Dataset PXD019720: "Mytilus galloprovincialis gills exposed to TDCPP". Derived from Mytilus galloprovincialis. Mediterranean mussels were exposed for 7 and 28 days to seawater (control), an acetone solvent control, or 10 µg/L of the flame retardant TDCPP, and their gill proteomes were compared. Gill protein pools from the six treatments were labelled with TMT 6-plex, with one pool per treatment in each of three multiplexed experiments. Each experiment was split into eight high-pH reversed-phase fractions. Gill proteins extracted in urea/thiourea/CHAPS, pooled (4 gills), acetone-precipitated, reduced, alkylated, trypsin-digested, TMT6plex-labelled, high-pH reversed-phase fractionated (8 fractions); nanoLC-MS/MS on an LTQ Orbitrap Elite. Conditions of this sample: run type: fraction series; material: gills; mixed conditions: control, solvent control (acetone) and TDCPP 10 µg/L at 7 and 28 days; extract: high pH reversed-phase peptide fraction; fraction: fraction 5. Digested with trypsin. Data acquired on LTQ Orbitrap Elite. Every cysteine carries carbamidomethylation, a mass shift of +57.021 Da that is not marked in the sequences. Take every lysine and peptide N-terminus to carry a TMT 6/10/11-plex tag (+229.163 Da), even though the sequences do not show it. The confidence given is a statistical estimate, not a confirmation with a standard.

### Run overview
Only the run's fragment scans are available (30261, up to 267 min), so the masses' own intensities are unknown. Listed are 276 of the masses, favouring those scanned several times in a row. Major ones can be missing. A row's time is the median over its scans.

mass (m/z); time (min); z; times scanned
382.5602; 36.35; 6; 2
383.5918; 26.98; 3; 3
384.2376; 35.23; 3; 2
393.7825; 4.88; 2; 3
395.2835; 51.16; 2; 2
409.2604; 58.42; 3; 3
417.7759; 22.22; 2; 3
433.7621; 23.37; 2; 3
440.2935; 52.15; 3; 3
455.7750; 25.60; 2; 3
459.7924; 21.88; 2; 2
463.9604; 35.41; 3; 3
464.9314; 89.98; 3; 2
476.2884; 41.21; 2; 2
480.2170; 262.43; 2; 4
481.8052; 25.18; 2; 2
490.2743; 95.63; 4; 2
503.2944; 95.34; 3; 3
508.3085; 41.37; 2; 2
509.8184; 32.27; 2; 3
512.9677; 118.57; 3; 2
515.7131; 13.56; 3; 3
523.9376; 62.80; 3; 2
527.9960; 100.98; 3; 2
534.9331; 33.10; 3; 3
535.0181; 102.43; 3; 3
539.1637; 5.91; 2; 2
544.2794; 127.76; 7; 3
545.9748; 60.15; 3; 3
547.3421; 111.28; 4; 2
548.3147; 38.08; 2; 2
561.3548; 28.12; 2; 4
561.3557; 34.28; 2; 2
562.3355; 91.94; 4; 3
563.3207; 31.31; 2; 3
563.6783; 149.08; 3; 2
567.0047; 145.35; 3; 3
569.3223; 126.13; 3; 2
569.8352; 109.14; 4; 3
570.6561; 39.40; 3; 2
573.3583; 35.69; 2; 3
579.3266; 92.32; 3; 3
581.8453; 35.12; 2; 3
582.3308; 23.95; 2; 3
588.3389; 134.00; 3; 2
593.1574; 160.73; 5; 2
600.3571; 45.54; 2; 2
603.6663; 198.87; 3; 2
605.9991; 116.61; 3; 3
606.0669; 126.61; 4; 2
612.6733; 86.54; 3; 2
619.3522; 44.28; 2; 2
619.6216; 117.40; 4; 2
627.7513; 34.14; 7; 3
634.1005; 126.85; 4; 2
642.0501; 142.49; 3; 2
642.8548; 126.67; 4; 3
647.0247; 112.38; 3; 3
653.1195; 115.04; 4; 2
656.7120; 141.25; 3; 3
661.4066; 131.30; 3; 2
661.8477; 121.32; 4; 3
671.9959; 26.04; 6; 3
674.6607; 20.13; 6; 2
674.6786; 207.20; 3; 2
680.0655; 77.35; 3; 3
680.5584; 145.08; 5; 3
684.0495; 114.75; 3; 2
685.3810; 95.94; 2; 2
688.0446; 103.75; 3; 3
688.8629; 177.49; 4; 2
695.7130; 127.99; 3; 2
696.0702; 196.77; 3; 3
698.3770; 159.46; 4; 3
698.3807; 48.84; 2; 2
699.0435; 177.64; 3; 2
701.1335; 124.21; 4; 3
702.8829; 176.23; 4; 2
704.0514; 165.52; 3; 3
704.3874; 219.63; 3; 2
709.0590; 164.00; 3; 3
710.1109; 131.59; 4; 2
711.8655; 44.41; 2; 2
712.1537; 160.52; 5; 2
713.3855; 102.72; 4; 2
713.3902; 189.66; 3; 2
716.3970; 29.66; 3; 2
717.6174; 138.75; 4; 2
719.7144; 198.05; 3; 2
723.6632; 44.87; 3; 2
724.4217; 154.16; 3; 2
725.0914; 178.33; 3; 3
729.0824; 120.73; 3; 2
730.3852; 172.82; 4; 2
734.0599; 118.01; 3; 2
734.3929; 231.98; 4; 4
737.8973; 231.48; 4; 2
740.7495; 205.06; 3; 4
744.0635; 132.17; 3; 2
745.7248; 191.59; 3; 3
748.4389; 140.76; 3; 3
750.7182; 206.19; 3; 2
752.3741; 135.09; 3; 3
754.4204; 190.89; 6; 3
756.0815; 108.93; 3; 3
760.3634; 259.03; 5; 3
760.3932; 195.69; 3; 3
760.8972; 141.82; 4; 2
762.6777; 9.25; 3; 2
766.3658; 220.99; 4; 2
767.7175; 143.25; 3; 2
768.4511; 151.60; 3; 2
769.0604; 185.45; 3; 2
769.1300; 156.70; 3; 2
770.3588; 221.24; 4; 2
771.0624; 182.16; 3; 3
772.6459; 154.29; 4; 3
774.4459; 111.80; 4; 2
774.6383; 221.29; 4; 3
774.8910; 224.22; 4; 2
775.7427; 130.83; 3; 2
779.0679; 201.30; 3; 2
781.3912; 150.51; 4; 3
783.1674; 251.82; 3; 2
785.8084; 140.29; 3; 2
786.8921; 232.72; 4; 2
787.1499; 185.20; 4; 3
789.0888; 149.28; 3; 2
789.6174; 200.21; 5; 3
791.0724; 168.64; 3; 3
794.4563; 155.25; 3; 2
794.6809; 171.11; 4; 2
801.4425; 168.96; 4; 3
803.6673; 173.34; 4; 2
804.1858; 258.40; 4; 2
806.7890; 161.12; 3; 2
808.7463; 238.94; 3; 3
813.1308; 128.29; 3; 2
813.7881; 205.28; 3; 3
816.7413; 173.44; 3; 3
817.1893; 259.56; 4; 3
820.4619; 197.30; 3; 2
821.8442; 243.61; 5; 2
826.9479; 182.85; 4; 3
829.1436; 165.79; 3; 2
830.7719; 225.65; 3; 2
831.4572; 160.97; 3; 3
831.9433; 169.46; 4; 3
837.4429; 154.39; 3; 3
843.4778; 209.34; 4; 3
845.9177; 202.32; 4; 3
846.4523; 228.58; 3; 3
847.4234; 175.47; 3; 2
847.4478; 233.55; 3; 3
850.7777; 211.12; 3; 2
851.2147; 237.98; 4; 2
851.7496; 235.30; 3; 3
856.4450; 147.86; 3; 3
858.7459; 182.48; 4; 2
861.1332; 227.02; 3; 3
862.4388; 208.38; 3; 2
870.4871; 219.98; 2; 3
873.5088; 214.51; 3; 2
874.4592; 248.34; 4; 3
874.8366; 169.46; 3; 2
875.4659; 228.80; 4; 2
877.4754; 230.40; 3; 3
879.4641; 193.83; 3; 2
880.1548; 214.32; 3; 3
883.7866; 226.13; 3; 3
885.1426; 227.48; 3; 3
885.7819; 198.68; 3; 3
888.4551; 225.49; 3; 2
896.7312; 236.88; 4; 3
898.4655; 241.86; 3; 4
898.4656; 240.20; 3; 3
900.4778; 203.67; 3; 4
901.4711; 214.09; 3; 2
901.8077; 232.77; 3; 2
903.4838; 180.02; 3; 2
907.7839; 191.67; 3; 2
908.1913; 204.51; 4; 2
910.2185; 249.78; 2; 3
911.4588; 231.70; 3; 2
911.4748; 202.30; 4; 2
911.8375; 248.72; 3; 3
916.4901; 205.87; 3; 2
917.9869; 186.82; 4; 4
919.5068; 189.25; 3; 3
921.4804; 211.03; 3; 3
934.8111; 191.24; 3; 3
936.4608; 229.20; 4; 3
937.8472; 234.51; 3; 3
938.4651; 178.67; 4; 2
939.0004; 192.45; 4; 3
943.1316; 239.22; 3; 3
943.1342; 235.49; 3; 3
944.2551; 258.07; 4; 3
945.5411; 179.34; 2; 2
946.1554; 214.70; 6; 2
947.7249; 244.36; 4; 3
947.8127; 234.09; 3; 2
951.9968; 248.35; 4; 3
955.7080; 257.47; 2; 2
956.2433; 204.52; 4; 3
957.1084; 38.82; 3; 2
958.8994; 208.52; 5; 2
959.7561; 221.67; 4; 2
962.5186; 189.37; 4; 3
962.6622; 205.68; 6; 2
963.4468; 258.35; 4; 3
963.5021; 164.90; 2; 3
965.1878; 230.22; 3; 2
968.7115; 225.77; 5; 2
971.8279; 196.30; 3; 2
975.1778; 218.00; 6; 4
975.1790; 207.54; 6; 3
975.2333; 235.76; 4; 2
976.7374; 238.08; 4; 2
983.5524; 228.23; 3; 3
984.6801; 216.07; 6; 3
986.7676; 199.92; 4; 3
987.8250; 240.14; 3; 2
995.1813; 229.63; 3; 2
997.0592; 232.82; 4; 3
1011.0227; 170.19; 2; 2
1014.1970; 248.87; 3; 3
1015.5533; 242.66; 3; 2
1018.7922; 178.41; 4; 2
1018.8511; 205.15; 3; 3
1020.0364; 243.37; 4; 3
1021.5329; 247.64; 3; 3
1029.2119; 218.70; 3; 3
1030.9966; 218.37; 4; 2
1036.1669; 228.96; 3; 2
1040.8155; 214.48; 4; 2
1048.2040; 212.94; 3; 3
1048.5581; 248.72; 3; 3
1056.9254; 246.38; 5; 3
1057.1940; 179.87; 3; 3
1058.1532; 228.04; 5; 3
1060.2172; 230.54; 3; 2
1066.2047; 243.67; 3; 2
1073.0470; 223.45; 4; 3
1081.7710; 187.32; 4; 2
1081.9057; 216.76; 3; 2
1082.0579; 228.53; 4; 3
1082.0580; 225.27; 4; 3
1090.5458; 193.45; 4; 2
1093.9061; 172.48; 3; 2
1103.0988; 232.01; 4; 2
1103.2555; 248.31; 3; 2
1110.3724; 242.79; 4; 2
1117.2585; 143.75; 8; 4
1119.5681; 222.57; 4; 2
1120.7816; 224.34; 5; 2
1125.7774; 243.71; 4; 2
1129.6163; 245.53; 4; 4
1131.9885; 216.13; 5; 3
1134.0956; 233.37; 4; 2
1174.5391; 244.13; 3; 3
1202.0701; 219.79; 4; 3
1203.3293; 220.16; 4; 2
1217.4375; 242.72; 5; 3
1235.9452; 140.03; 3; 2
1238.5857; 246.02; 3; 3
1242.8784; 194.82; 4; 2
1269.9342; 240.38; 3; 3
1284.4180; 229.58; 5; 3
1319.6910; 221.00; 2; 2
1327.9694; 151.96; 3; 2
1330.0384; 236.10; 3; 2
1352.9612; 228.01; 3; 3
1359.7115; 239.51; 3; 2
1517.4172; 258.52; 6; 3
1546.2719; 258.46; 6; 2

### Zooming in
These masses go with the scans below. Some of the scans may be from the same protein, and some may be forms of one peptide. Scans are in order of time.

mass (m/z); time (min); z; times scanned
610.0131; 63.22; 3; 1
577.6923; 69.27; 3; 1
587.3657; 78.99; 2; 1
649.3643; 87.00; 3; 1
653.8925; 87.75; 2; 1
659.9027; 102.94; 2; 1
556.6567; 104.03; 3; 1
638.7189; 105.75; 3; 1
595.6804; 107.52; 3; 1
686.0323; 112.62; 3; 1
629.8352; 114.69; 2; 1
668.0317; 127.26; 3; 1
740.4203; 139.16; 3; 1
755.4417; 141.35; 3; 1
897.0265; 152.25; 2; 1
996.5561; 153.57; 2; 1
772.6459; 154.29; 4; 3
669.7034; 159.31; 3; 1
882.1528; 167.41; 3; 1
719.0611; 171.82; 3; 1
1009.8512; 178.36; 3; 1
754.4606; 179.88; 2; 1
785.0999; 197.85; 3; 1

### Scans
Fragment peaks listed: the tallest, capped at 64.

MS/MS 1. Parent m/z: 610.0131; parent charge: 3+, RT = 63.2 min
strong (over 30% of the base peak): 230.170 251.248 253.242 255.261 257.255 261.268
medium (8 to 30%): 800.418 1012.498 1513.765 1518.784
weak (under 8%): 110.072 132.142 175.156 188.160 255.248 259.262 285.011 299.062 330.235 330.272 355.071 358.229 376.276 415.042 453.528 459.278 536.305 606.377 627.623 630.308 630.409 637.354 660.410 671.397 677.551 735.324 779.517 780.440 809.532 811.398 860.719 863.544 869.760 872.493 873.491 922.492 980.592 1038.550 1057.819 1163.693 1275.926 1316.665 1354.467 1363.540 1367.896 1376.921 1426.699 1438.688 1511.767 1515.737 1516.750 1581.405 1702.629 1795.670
Peptide call: QTKPDYTCK (prob. 0.90)
Source protein: Hydrocephalus-inducing protein (MGAL_10B001157, A0A8B6GDL3)
Peak identities:
| m/z | ion |
|---|---|
| 376.276 | y1 +K |
| 536.305 | y2 +C |
| 637.354 | y3 +T |
| 800.418 | y4 +Y |
| 1012.498 | y6 +PD |
| 358.229 | b1 +Q |
| 459.278 | b2 +T |
| 330.235 | a1 |
| 230.170 | tag ion |

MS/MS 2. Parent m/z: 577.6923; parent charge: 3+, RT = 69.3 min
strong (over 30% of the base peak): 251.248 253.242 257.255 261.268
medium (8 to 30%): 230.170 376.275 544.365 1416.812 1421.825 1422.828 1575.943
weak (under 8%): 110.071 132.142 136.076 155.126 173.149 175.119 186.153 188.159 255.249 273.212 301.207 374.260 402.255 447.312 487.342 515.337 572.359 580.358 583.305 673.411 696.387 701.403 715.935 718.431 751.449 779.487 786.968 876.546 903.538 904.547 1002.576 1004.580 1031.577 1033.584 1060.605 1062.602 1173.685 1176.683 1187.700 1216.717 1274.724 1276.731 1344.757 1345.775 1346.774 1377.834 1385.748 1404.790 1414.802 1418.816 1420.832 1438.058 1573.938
Peptide call: ATIGEKEPAK (prob. 0.99)
Source protein: Apolipoprotein D (MGAL_10B054425, A0A8B6EI55)
Peak identities:
| m/z | ion |
|---|---|
| 376.275 | y1 +K |
| 447.312 | y2 +A |
| 544.365 | y3 +P |
| 673.411 | y4 +E |
| 580.358 | y6^2 +EK |
| 715.935 | y9^2 +TIG |
| 301.207 | b1 +A |
| 402.255 | b2 +T |
| 515.337 | b3 +I |
| 572.359 | b4 +G |
| 701.403 | b5 +E |
| 1187.700 | b7 +KE |
| 273.212 | a1 |
| 374.260 | a2 |
| 487.342 | a3 |
| 230.170 | tag ion |

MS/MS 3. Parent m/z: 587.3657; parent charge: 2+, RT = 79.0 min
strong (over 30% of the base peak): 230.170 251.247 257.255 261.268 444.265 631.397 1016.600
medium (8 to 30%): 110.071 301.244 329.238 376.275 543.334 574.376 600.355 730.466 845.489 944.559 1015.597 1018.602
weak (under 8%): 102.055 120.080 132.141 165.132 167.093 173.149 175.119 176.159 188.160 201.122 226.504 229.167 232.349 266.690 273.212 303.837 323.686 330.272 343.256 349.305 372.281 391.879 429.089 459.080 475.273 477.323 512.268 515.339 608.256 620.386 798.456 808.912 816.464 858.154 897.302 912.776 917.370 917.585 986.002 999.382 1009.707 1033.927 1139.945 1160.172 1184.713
Peptide call: VDVGPTK (prob. 0.99)
Source protein: Calponin-homology (CH) domain-containing protein (MGAL_10B092334B, A0A8B6CDM1)
Peak identities:
| m/z | ion |
|---|---|
| 376.275 | y1 +K |
| 477.323 | y2 +T |
| 574.376 | y3 +P |
| 631.397 | y4 +G |
| 730.466 | y5 +V |
| 845.489 | y6 +D |
| 329.238 | b1 +V |
| 444.265 | b2 +D |
| 543.334 | b3 +V |
| 600.355 | b4 +G |
| 798.456 | b6 +PT |
| 301.244 | a1 |
| 515.339 | a3 |
| 230.170 | tag ion |

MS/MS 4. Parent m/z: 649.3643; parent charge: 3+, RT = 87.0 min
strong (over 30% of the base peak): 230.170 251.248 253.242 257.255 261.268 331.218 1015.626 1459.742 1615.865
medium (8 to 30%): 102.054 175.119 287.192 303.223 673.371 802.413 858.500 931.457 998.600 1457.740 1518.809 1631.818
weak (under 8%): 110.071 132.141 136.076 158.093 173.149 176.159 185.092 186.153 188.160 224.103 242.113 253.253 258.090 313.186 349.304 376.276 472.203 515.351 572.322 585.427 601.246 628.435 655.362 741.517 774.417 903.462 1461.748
Peptide call: TPSGTEEPCLLKR (prob. 0.99)
Source protein: Calponin-homology (CH) domain-containing protein (MGAL_10B092334B, A0A8B6CDM1)
Peak identities:
| m/z | ion |
|---|---|
| 175.119 | y1 +R |
| 1015.626 | y6 |
| 1518.809 | y11 |
| 1615.865 | y12 +P |
| 331.218 | b1 +T |
| 572.322 | b4 +PSG |
| 673.371 | b5 +T |
| 802.413 | b6 +E |
| 931.457 | b7 +E |
| 158.093 | y1-17 |
| 515.351 | y2-17 |
| 628.435 | y3-17 |
| 741.517 | y4-17 |
| 998.600 | y6-17 |
| 655.362 | b5-18 |
| 303.223 | a1 |
| 774.417 | a6 |
| 903.462 | a7 |
| 224.103 | int PSG-18 |
| 242.113 | int PSG |
| 472.203 | int PSGTE |
| 601.246 | int PSGTEE |
| 102.054 | immonium E |
| 230.170 | tag ion |

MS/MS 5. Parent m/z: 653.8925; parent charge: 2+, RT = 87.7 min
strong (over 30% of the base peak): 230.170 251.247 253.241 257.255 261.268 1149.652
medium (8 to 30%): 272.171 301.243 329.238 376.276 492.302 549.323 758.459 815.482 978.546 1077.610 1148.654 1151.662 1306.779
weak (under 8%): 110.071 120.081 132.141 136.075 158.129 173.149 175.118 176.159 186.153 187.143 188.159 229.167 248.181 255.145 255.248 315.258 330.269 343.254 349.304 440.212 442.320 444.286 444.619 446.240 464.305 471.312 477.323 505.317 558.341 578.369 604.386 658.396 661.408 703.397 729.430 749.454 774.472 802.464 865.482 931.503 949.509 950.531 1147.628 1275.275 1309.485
Peptide call: VYGPGVEK (prob. 0.99)
Source protein: Calponin-homology (CH) domain-containing protein (MGAL_10B092334B, A0A8B6CDM1)
Peak identities:
| m/z | ion |
|---|---|
| 376.276 | y1 +K |
| 505.317 | y2 +E |
| 604.386 | y3 +V |
| 661.408 | y4 +G |
| 758.459 | y5 +P |
| 815.482 | y6 +G |
| 978.546 | y7 +Y |
| 329.238 | b1 +V |
| 492.302 | b2 +Y |
| 549.323 | b3 +G |
| 703.397 | b5 +PG |
| 802.464 | b6 +V |
| 931.503 | b7 +E |
| 301.243 | a1 |
| 464.305 | a2 |
| 774.472 | a6 |
| 1306.779 | precursor |
| 136.075 | immonium Y |
| 230.170 | tag ion |
Probable co-eluting peptide: VLSEATTK (2+, m/z 653.90): b2 442.320, y2 477.323, y3 578.369, b4 658.396, b5 729.430, y6 865.482

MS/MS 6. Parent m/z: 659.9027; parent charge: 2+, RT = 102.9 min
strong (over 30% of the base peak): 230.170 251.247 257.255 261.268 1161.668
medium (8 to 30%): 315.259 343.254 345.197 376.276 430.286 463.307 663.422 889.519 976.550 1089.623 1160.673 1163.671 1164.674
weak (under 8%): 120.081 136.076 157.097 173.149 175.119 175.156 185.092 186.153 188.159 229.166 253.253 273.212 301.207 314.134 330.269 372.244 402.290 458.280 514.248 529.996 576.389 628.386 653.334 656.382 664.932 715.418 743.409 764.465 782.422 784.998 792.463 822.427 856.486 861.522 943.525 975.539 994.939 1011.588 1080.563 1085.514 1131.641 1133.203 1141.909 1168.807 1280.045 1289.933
Peptide call: ISPESLSK (prob. 0.99)
Source protein: Prefoldin alpha subunit (MGAL_10B011075, A0A8B6E471)
Peak identities:
| m/z | ion |
|---|---|
| 376.276 | y1 +K |
| 463.307 | y2 +S |
| 576.389 | y3 +L |
| 663.422 | y4 +S |
| 792.463 | y5 +E |
| 889.519 | y6 +P |
| 976.550 | y7 +S |
| 343.254 | b1 +I |
| 430.286 | b2 +S |
| 656.382 | b4 +PE |
| 743.409 | b5 +S |
| 856.486 | b6 +L |
| 943.525 | b7 +S |
| 315.259 | a1 |
| 402.290 | a2 |
| 628.386 | a4 |
| 715.418 | a5 |
| 314.134 | int SPE |
| 514.248 | int PESLS |
| 230.170 | tag ion |

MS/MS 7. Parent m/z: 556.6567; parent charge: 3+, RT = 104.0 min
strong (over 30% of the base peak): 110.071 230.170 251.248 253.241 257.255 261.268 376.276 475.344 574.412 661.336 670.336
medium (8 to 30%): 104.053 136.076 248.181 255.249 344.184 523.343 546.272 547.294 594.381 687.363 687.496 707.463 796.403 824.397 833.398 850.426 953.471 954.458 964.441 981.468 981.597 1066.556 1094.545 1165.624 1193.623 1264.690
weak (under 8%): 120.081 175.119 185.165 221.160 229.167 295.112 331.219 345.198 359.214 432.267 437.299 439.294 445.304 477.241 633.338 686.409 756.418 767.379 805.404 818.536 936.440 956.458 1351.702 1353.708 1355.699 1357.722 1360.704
Peptide call: ERGDYMLVVK (prob. 0.99)
Source protein: Calponin-homology (CH) domain-containing protein (MGAL_10B092334B, A0A8B6CDM1)
Peak identities:
| m/z | ion |
|---|---|
| 376.276 | y1 +K |
| 475.344 | y2 +V |
| 574.412 | y3 +V |
| 687.496 | y4 +L |
| 818.536 | y5 +M |
| 981.597 | y6 +Y |
| 359.214 | b1 +E |
| 687.363 | b4 +RGD |
| 344.184 | b4^2 |
| 850.426 | b5 +Y |
| 981.468 | b6 +M |
| 1094.545 | b7 +L |
| 1193.623 | b8 +V |
| 670.336 | b4-17 |
| 833.398 | b5-17 |
| 964.441 | b6-17 |
| 331.219 | a1 |
| 953.471 | a6 |
| 1066.556 | a7 |
| 1165.624 | a8 |
| 104.053 | immonium M |
| 136.076 | immonium Y |
| 230.170 | tag ion |

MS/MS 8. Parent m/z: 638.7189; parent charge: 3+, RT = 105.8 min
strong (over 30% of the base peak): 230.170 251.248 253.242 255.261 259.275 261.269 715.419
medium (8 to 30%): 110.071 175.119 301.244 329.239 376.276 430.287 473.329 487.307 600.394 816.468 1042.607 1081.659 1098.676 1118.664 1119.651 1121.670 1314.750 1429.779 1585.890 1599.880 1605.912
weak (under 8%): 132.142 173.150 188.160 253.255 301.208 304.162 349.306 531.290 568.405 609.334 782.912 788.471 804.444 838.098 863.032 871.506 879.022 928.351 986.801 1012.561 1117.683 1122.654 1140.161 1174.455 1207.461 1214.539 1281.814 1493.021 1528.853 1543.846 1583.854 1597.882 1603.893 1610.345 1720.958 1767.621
Peptide call: VTGLDTPIKVQER (prob. 0.99)
Source protein: Calponin-homology (CH) domain-containing protein (MGAL_10B092334B, A0A8B6CDM1)
Peak identities:
| m/z | ion |
|---|---|
| 175.119 | y1 +R |
| 304.162 | y2 +E |
| 531.290 | y4 +VQ |
| 1098.676 | y7 +PIK |
| 1314.750 | y9 +DT |
| 329.239 | b1 +V |
| 430.287 | b2 +T |
| 487.307 | b3 +G |
| 600.394 | b4 +L |
| 715.419 | b5 +D |
| 816.468 | b6 +T |
| 1081.659 | y7-17 |
| 301.244 | a1 |
| 788.471 | a6 |
| 568.405 | int PIK |
| 230.170 | tag ion |

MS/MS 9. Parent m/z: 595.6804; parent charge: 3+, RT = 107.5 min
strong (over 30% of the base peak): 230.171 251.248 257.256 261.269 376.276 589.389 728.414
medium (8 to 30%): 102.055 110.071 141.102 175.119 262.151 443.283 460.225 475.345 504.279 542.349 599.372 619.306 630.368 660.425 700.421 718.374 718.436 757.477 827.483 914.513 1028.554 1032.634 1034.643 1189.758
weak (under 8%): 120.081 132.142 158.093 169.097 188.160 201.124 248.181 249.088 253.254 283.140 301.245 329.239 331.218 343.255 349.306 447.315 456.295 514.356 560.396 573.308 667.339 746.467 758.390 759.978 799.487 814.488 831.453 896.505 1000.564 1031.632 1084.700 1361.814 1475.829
Peptide call: VNVGEVSNPANVK (prob. 0.99)
Source protein: Calponin-homology (CH) domain-containing protein (MGAL_10B092334B, A0A8B6CDM1)
Peak identities:
| m/z | ion |
|---|---|
| 376.276 | y1 +K |
| 475.345 | y2 +V |
| 589.389 | y3 +N |
| 660.425 | y4 +A |
| 757.477 | y5 +P |
| 329.239 | b1 +V |
| 443.283 | b2 +N |
| 542.349 | b3 +V |
| 599.372 | b4 +G |
| 728.414 | b5 +E |
| 827.483 | b6 +V |
| 914.513 | b7 +S |
| 1028.554 | b8 +N |
| 896.505 | b7-18 |
| 301.245 | a1 |
| 514.356 | a3 |
| 700.421 | a5 |
| 799.487 | a6 |
| 1000.564 | a8 |
| 283.140 | int NPA |
| 102.055 | immonium E |
| 230.171 | tag ion |

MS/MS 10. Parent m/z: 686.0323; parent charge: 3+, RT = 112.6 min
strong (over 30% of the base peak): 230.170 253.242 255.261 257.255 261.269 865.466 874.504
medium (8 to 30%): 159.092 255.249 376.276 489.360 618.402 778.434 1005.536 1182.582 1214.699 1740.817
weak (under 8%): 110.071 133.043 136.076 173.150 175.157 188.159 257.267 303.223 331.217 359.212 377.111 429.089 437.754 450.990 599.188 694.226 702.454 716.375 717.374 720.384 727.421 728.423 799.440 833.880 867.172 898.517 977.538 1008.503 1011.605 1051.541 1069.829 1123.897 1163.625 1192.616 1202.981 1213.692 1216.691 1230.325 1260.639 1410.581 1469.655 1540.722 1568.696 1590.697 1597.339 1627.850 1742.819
Peptide call: KDGDMWSCEIK (prob. 0.99)
Source protein: Uncharacterized protein (MGAL_10B077548, A0A8B6G9E9)
Peak identities:
| m/z | ion |
|---|---|
| 376.276 | y1 +K |
| 489.360 | y2 +I |
| 618.402 | y3 +E |
| 778.434 | y4 +C |
| 865.466 | y5 +S |
| 1051.541 | y6 +W |
| 1182.582 | y7 +M |
| 1469.655 | y10 +DGD |
| 702.454 | b2 +KD |
| 874.504 | b4 +GD |
| 437.754 | b4^2 |
| 1005.536 | b5 +M |
| 1260.639 | b7-18 |
| 377.111 | int SCE |
| 133.043 | immonium C(cam) |
| 159.092 | immonium W |
| 230.170 | tag ion |

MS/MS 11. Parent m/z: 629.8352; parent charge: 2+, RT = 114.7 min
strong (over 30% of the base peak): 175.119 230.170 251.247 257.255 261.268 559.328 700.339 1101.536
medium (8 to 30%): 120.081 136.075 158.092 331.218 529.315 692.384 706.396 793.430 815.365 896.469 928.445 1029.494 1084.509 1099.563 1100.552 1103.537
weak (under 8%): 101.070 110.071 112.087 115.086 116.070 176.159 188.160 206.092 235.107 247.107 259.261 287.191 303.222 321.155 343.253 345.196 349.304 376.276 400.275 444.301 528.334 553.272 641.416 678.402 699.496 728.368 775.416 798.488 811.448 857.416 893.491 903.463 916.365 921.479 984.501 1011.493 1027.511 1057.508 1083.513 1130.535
Peptide call: TIDFSQYR (prob. 0.99)
Source protein: Glutathione peroxidase (MGAL_10B089564, A0A8B6FFK4)
Peak identities:
| m/z | ion |
|---|---|
| 175.119 | y1 +R |
| 553.272 | y4 +SQY |
| 700.339 | y5 +F |
| 815.365 | y6 +D |
| 928.445 | y7 +I |
| 331.218 | b1 +T |
| 444.301 | b2 +I |
| 559.328 | b3 +D |
| 706.396 | b4 +F |
| 793.430 | b5 +S |
| 921.479 | b6 +Q |
| 158.092 | y1-17 |
| 321.155 | y2-17 |
| 775.416 | b5-18 |
| 303.222 | a1 |
| 678.402 | a4 |
| 893.491 | a6 |
| 101.070 | immonium Q |
| 112.087 | immonium R-17 |
| 120.081 | immonium F |
| 136.075 | immonium Y |
| 230.170 | tag ion |

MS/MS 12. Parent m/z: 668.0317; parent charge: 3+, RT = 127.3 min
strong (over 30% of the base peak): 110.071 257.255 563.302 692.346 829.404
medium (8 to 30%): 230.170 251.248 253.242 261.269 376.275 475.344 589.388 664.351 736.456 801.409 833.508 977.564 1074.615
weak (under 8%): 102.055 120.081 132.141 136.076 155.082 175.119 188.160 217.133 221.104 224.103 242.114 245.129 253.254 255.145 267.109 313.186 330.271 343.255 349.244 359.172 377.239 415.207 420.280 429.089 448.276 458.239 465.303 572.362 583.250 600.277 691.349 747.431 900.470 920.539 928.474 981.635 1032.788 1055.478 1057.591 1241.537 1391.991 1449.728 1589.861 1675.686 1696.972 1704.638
Peptide call: FADEHVPGSPFNVK (prob. 0.99)
Source protein: Calponin-homology (CH) domain-containing protein (MGAL_10B092334B, A0A8B6CDM1)
Peak identities:
| m/z | ion |
|---|---|
| 376.275 | y1 +K |
| 475.344 | y2 +V |
| 589.388 | y3 +N |
| 736.456 | y4 +F |
| 833.508 | y5 +P |
| 920.539 | y6 +S |
| 977.564 | y7 +G |
| 1074.615 | y8 +P |
| 377.239 | b1 +F |
| 448.276 | b2 +A |
| 563.302 | b3 +D |
| 692.346 | b4 +E |
| 829.404 | b5 +H |
| 415.207 | b5^2 |
| 928.474 | b6 +V |
| 572.362 | y3-17 |
| 1057.591 | y8-17 |
| 349.244 | a1 |
| 420.280 | a2 |
| 664.351 | a4 |
| 801.409 | a5 |
| 155.082 | int PG |
| 217.133 | int PF-28 |
| 224.103 | int PGS-18 |
| 242.114 | int PGS |
| 245.129 | int PF |
| 267.109 | int EH |
| 359.172 | int PFN |
| 458.239 | int PFNV |
| 600.277 | int PGSPFN |
| 102.055 | immonium E |
| 110.071 | immonium H |
| 120.081 | immonium F |
| 230.170 | tag ion |

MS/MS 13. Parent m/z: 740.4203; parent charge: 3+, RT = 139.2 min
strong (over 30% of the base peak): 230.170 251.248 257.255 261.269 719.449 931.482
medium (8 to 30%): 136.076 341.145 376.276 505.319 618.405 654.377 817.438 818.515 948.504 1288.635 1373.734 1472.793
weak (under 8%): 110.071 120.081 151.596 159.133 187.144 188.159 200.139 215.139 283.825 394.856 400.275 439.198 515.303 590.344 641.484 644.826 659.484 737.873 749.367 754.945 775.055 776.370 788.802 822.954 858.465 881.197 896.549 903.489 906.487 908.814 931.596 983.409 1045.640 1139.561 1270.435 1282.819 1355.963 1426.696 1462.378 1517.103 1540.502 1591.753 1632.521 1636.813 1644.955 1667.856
Peptide call: GIDRYNPENLVTLEK (prob. 0.99)
Source protein: Eukaryotic translation initiation factor 3 subunit K (MGAL_10B013191, A0A8B6EYJ2)
Peak identities:
| m/z | ion |
|---|---|
| 376.276 | y1 +K |
| 505.319 | y2 +E |
| 618.405 | y3 +L |
| 719.449 | y4 +T |
| 818.515 | y5 +V |
| 931.596 | y6 +L |
| 1045.640 | y7 +N |
| 400.275 | b2 +GI |
| 515.303 | b3 +D |
| 948.504 | b6 +RYN |
| 1288.635 | b9 +PEN |
| 644.826 | b9^2 |
| 654.377 | b4-17 |
| 817.438 | b5-17 |
| 931.482 | b6-17 |
| 341.145 | int NPE |
| 136.076 | immonium Y |
| 230.170 | tag ion |

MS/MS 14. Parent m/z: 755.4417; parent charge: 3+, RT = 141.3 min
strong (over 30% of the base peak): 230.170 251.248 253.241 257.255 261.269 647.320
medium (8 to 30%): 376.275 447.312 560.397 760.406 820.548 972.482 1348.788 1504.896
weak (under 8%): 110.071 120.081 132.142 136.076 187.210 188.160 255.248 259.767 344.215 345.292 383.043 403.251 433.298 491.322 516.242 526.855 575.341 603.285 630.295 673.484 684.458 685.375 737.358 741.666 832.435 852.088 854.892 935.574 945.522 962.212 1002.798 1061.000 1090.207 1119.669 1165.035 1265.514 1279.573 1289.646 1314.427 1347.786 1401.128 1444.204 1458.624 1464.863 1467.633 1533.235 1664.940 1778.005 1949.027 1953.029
Peptide call: NSTDIPDKDFILAK (prob. 0.99)
Source protein: 3-hydroxyisobutyryl-CoA hydrolase, mitochondrial (MGAL_10B003007, A0A8B6DLS0)
Peak identities:
| m/z | ion |
|---|---|
| 376.275 | y1 +K |
| 447.312 | y2 +A |
| 560.397 | y3 +L |
| 673.484 | y4 +I |
| 820.548 | y5 +F |
| 935.574 | y6 +D |
| 344.215 | b1 +N |
| 647.320 | b4 +STD |
| 760.406 | b5 +I |
| 972.482 | b7 +PD |
| 630.295 | b4-17 |
| 403.251 | a2 |
| 685.375 | int PDKD |
| 832.435 | int PDKDF |
| 945.522 | int PDKDFI |
| 120.081 | immonium F |
| 230.170 | tag ion |

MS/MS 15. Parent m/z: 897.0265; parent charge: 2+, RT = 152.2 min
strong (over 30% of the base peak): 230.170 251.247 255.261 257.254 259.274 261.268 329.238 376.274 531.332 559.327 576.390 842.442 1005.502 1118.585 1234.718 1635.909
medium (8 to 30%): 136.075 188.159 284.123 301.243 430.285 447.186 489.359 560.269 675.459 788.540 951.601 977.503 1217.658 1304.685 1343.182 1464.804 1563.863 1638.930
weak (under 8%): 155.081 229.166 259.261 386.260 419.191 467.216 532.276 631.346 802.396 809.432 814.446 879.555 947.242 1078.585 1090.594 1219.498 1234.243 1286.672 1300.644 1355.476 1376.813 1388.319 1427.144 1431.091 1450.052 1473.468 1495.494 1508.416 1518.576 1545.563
Peptide call: VTEPGEYLVSIK (prob. 0.99)
Source protein: Calponin-homology (CH) domain-containing protein (MGAL_10B092334B, A0A8B6CDM1)
Peak identities:
| m/z | ion |
|---|---|
| 376.274 | y1 +K |
| 489.359 | y2 +I |
| 576.390 | y3 +S |
| 675.459 | y4 +V |
| 788.540 | y5 +L |
| 951.601 | y6 +Y |
| 1234.718 | y9 +PGE |
| 1464.804 | y11 +TE |
| 329.238 | b1 +V |
| 430.285 | b2 +T |
| 559.327 | b3 +E |
| 842.442 | b6 +PGE |
| 1005.502 | b7 +Y |
| 1118.585 | b8 +L |
| 1217.658 | b9 +V |
| 1304.685 | b10 +S |
| 1286.672 | b10-18 |
| 301.243 | a1 |
| 531.332 | a3 |
| 814.446 | a6 |
| 1090.594 | a8 |
| 155.081 | int PG |
| 284.123 | int EPG |
| 447.186 | int PGEY |
| 560.269 | int PGEYL |
| 136.075 | immonium Y |
| 230.170 | tag ion |

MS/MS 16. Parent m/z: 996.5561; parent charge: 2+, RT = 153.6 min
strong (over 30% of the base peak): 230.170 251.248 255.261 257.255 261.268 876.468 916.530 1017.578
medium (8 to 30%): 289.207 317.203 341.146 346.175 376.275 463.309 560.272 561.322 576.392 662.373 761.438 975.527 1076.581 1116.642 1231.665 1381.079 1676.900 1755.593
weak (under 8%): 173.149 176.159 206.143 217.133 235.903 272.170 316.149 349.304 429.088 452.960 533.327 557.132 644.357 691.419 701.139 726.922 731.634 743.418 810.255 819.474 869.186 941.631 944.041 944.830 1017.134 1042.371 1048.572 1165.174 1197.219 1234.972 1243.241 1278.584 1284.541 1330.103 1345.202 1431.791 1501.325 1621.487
Peptide call: SPFTVDVTPGADLSK (prob. 0.99)
Source protein: Calponin-homology (CH) domain-containing protein (MGAL_10B092334B, A0A8B6CDM1)
Peak identities:
| m/z | ion |
|---|---|
| 376.275 | y1 +K |
| 463.309 | y2 +S |
| 576.392 | y3 +L |
| 691.419 | y4 +D |
| 819.474 | y6 +GA |
| 916.530 | y7 +P |
| 1017.578 | y8 +T |
| 1116.642 | y9 +V |
| 1231.665 | y10 +D |
| 1431.791 | y12 +TV |
| 317.203 | b1 +S |
| 561.322 | b3 +PF |
| 662.373 | b4 +T |
| 761.438 | b5 +V |
| 876.468 | b6 +D |
| 975.527 | b7 +V |
| 1076.581 | b8 +T |
| 644.357 | b4-18 |
| 289.207 | a1 |
| 533.327 | a3 |
| 316.149 | int TVD |
| 341.146 | int PGAD |
| 346.175 | int PFT |
| 560.272 | int PFTVD |
| 230.170 | tag ion |

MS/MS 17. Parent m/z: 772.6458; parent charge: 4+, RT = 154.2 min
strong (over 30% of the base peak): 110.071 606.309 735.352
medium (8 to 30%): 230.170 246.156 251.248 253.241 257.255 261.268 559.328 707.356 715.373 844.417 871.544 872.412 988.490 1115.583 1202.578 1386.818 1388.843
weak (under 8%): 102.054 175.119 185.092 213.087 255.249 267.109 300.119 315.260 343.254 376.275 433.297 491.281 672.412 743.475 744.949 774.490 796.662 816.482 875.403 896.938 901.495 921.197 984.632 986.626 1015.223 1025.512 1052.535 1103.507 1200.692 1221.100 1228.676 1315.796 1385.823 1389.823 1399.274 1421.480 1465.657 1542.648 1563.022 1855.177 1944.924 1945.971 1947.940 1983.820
Peptide call: FNDEHIPDSPFKVDICPSIGDAR (prob. 0.99)
Source protein: Calponin-homology (CH) domain-containing protein (MGAL_10B092334B, A0A8B6CDM1)
Peak identities:
| m/z | ion |
|---|---|
| 175.119 | y1 +R |
| 246.156 | y2 +A |
| 715.373 | y7 |
| 875.403 | y8 +C |
| 988.490 | y9 +I |
| 1103.507 | y10 +D |
| 1202.578 | y11 +V |
| 491.281 | b2 +FN |
| 606.309 | b3 +D |
| 735.352 | b4 +E |
| 872.412 | b5 +H |
| 707.356 | a4 |
| 844.417 | a5 |
| 185.092 | int SP |
| 213.087 | int PD |
| 267.109 | int EH |
| 300.119 | int PDS |
| 816.482 | int PFKVD |
| 901.495 | int PDSPFK |
| 102.054 | immonium E |
| 110.071 | immonium H |
| 230.170 | tag ion |

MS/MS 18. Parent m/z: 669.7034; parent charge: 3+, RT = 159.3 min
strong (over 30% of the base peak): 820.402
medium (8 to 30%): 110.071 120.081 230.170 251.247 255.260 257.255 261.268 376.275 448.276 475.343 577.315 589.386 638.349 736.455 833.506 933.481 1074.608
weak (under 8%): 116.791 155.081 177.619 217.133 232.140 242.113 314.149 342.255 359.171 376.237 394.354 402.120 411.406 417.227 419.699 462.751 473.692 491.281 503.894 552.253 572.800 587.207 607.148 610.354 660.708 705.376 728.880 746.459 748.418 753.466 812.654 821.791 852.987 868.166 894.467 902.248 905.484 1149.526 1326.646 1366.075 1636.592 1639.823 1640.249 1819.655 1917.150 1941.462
Peptide call: FAEQDIPGSPFNVK (prob. 0.99)
Source protein: Calponin-homology (CH) domain-containing protein (MGAL_10B092334B, A0A8B6CDM1)
Peak identities:
| m/z | ion |
|---|---|
| 376.275 | y1 +K |
| 475.343 | y2 +V |
| 589.386 | y3 +N |
| 736.455 | y4 +F |
| 833.506 | y5 +P |
| 1074.608 | y8 +PGS |
| 448.276 | b2 +FA |
| 577.315 | b3 +E |
| 705.376 | b4 +Q |
| 820.402 | b5 +D |
| 933.481 | b6 +I |
| 155.081 | int PG |
| 242.113 | int PGS |
| 359.171 | int PFN |
| 120.081 | immonium F |
| 230.170 | tag ion |

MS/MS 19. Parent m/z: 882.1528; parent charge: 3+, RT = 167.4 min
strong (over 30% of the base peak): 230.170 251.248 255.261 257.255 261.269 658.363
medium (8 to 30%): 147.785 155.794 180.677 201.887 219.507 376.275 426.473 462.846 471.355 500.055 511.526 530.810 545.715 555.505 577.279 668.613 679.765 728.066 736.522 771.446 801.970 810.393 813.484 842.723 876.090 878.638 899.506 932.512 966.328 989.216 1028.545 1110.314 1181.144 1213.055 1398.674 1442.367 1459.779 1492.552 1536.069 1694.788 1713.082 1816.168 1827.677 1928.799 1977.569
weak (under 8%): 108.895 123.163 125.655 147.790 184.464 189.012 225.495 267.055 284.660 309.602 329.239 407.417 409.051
Peptide call: VAEELQEYLNNTDKYK (prob. 0.90)
Source protein: START domain-containing protein (MGAL_10B061317, A0A8B6H4U1)
Peak identities:
| m/z | ion |
|---|---|
| 376.275 | y1 +K |
| 329.239 | b1 +V |
| 658.363 | b4 +AEE |
| 771.446 | b5 +L |
| 899.506 | b6 +Q |
| 1028.545 | b7 +E |
| 230.170 | tag ion |

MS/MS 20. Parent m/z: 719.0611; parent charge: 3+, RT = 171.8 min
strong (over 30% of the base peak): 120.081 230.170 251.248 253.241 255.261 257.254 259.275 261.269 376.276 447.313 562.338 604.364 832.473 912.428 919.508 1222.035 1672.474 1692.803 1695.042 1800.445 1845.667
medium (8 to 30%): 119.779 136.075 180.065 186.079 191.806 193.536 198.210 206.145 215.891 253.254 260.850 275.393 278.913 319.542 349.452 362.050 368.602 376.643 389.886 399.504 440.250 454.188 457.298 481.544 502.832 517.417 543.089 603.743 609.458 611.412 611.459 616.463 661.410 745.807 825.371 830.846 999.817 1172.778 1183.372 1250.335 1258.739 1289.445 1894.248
Peptide call: AGVFLDSPTEFTVDAK (prob. 0.99)
Source protein: Calponin-homology (CH) domain-containing protein (MGAL_10B092334B, A0A8B6CDM1)
Peak identities:
| m/z | ion |
|---|---|
| 376.276 | y1 +K |
| 447.313 | y2 +A |
| 562.338 | y3 +D |
| 661.410 | y4 +V |
| 457.298 | b3 +AGV |
| 604.364 | b4 +F |
| 832.473 | b6 +LD |
| 919.508 | b7 +S |
| 120.081 | immonium F |
| 230.170 | tag ion |

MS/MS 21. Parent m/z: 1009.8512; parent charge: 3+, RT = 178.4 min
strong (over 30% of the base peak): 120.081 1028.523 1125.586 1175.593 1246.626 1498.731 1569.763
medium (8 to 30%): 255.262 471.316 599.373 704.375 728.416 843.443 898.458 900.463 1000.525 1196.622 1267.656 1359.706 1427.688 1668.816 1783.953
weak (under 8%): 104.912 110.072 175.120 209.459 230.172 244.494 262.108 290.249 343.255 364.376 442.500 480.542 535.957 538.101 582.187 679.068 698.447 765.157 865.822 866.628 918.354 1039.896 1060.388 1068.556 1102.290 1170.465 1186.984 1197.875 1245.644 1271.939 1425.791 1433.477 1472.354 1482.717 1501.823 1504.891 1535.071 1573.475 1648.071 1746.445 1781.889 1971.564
Peptide call: LQQEDGQFALVAACAAGGIGHGMLVER (prob. 0.99)
Source protein: acetyl-CoA C-acyltransferase (MGAL_10B049419, A0A8B6C1E9)
Peak identities:
| m/z | ion |
|---|---|
| 175.120 | y1 +R |
| 704.375 | y6 |
| 898.458 | y8 +GH |
| 1068.556 | y10 +GI |
| 1125.586 | y11 +G |
| 1196.622 | y12 +A |
| 1267.656 | y13 +A |
| 1427.688 | y14 +C |
| 1498.731 | y15 +A |
| 1569.763 | y16 +A |
| 1000.525 | y20^2 |
| 343.255 | b1 +L |
| 471.316 | b2 +Q |
| 599.373 | b3 +Q |
| 728.416 | b4 +E |
| 843.443 | b5 +D |
| 900.463 | b6 +G |
| 1028.523 | b7 +Q |
| 1175.593 | b8 +F |
| 1246.626 | b9 +A |
| 1359.706 | b10 +L |
| 110.072 | immonium H |
| 120.081 | immonium F |
| 230.172 | tag ion |

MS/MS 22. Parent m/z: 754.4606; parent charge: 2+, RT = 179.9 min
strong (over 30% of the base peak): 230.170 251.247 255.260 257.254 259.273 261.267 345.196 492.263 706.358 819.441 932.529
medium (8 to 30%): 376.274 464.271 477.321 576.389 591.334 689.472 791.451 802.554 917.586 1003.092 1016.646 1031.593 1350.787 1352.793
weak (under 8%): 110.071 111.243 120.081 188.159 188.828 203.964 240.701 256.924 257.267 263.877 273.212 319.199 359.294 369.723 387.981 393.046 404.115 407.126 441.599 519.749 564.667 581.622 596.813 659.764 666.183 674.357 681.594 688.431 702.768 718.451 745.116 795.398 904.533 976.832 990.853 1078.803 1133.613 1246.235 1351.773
Peptide call: DFVDLIVTK (prob. 0.99)
Source protein: START domain-containing protein (MGAL_10B061317, A0A8B6H4U1)
Peak identities:
| m/z | ion |
|---|---|
| 376.274 | y1 +K |
| 477.321 | y2 +T |
| 576.389 | y3 +V |
| 689.472 | y4 +I |
| 802.554 | y5 +L |
| 917.586 | y6 +D |
| 1016.646 | y7 +V |
| 345.196 | b1 +D |
| 492.263 | b2 +F |
| 591.334 | b3 +V |
| 706.358 | b4 +D |
| 819.441 | b5 +L |
| 932.529 | b6 +I |
| 1031.593 | b7 +V |
| 464.271 | a2 |
| 791.451 | a5 |
| 904.533 | a6 |
| 120.081 | immonium F |
| 230.170 | tag ion |

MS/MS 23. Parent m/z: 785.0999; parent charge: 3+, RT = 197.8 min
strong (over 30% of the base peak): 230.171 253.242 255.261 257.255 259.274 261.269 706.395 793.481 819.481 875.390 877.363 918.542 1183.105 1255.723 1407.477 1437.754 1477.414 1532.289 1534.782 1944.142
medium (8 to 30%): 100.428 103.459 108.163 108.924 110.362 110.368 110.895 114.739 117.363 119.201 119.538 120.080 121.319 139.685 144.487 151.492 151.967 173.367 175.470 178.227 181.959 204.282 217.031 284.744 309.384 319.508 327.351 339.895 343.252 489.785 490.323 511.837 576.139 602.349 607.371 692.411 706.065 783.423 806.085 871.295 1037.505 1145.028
Peptide call: LFTDLVVSLEAEDCRK (prob. 0.65); or something unlisted (prob. 0.35)
Source protein: Translation initiation factor 3 subunit J (MGAL_10B060697, A0A8B6BXP6), if the peptide is right
Peak identities:
| m/z | ion |
|---|---|
| 692.411 | y3 +CRK |
| 1534.782 | y11 |
| 343.252 | b1 +L |
| 490.323 | b2 +F |
| 706.395 | b4 +TD |
| 819.481 | b5 +L |
| 918.542 | b6 +V |
| 120.080 | immonium F |
| 230.171 | tag ion |

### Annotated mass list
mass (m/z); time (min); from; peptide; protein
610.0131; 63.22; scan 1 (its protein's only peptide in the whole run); QTKPDYTCK; Hydrocephalus-inducing protein (A0A8B6GDL3) (rests on one peptide)
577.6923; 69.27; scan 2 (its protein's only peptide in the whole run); ATIGEKEPAK; Apolipoprotein D (A0A8B6EI55) (rests on one peptide)
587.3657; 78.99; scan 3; VDVGPTK; Calponin-homology (CH) domain-containing protein (A0A8B6CDM1)
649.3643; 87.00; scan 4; TPSGTEEPCLLKR; Calponin-homology (CH) domain-containing protein (A0A8B6CDM1)
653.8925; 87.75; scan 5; VYGPGVEK; Calponin-homology (CH) domain-containing protein (A0A8B6CDM1)
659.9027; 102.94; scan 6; ISPESLSK; Prefoldin alpha subunit (A0A8B6E471)
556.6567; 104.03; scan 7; ERGDYMLVVK; Calponin-homology (CH) domain-containing protein (A0A8B6CDM1)
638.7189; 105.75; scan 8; VTGLDTPIKVQER; Calponin-homology (CH) domain-containing protein (A0A8B6CDM1)
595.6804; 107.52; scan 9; VNVGEVSNPANVK; Calponin-homology (CH) domain-containing protein (A0A8B6CDM1)
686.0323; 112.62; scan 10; KDGDMWSCEIK; Uncharacterized protein (A0A8B6G9E9)
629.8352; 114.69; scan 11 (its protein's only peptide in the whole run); TIDFSQYR; Glutathione peroxidase (A0A8B6FFK4) (rests on one peptide)
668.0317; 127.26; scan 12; FADEHVPGSPFNVK; Calponin-homology (CH) domain-containing protein (A0A8B6CDM1)
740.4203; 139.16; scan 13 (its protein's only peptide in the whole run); GIDRYNPENLVTLEK; Eukaryotic translation initiation factor 3 subunit K (A0A8B6EYJ2) (rests on one peptide)
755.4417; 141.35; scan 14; NSTDIPDKDFILAK; 3-hydroxyisobutyryl-CoA hydrolase, mitochondrial (A0A8B6DLS0)
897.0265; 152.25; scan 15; VTEPGEYLVSIK; Calponin-homology (CH) domain-containing protein (A0A8B6CDM1)
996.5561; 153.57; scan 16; SPFTVDVTPGADLSK; Calponin-homology (CH) domain-containing protein (A0A8B6CDM1)
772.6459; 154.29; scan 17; FNDEHIPDSPFKVDICPSIGDAR; Calponin-homology (CH) domain-containing protein (A0A8B6CDM1)
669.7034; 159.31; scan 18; FAEQDIPGSPFNVK; Calponin-homology (CH) domain-containing protein (A0A8B6CDM1)
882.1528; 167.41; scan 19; VAEELQEYLNNTDKYK; START domain-containing protein (A0A8B6H4U1)
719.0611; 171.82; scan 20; AGVFLDSPTEFTVDAK; Calponin-homology (CH) domain-containing protein (A0A8B6CDM1)
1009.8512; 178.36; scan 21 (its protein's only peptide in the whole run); LQQEDGQFALVAACAAGGIGHGMLVER; acetyl-CoA C-acyltransferase (A0A8B6C1E9) (rests on one peptide)
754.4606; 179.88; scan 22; DFVDLIVTK; START domain-containing protein (A0A8B6H4U1)
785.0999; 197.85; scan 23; LFTDLVVSLEAEDCRK (uncertain); Translation initiation factor 3 subunit J (A0A8B6BXP6), if the peptide is right

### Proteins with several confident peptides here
- Scans 3, 4, 5, 7, 8, 9, 12, 15, 16, 17, 18 and 20: 12 peptides of Calponin-homology (CH) domain-containing protein (MGAL_10B092334B, A0A8B6CDM1). These scans cover residues 425-431, 616-636, 1010-1022, 1088-1102, 1399-1414, 1559-1572, 2100-2112, 2231-2244, 2384-2418 and 2705-2714 of its 2730 residues.
- Scans 19 and 22: 2 peptides of START domain-containing protein (MGAL_10B061317, A0A8B6H4U1). These scans cover residues 13-28 and 121-129 of its 220 residues.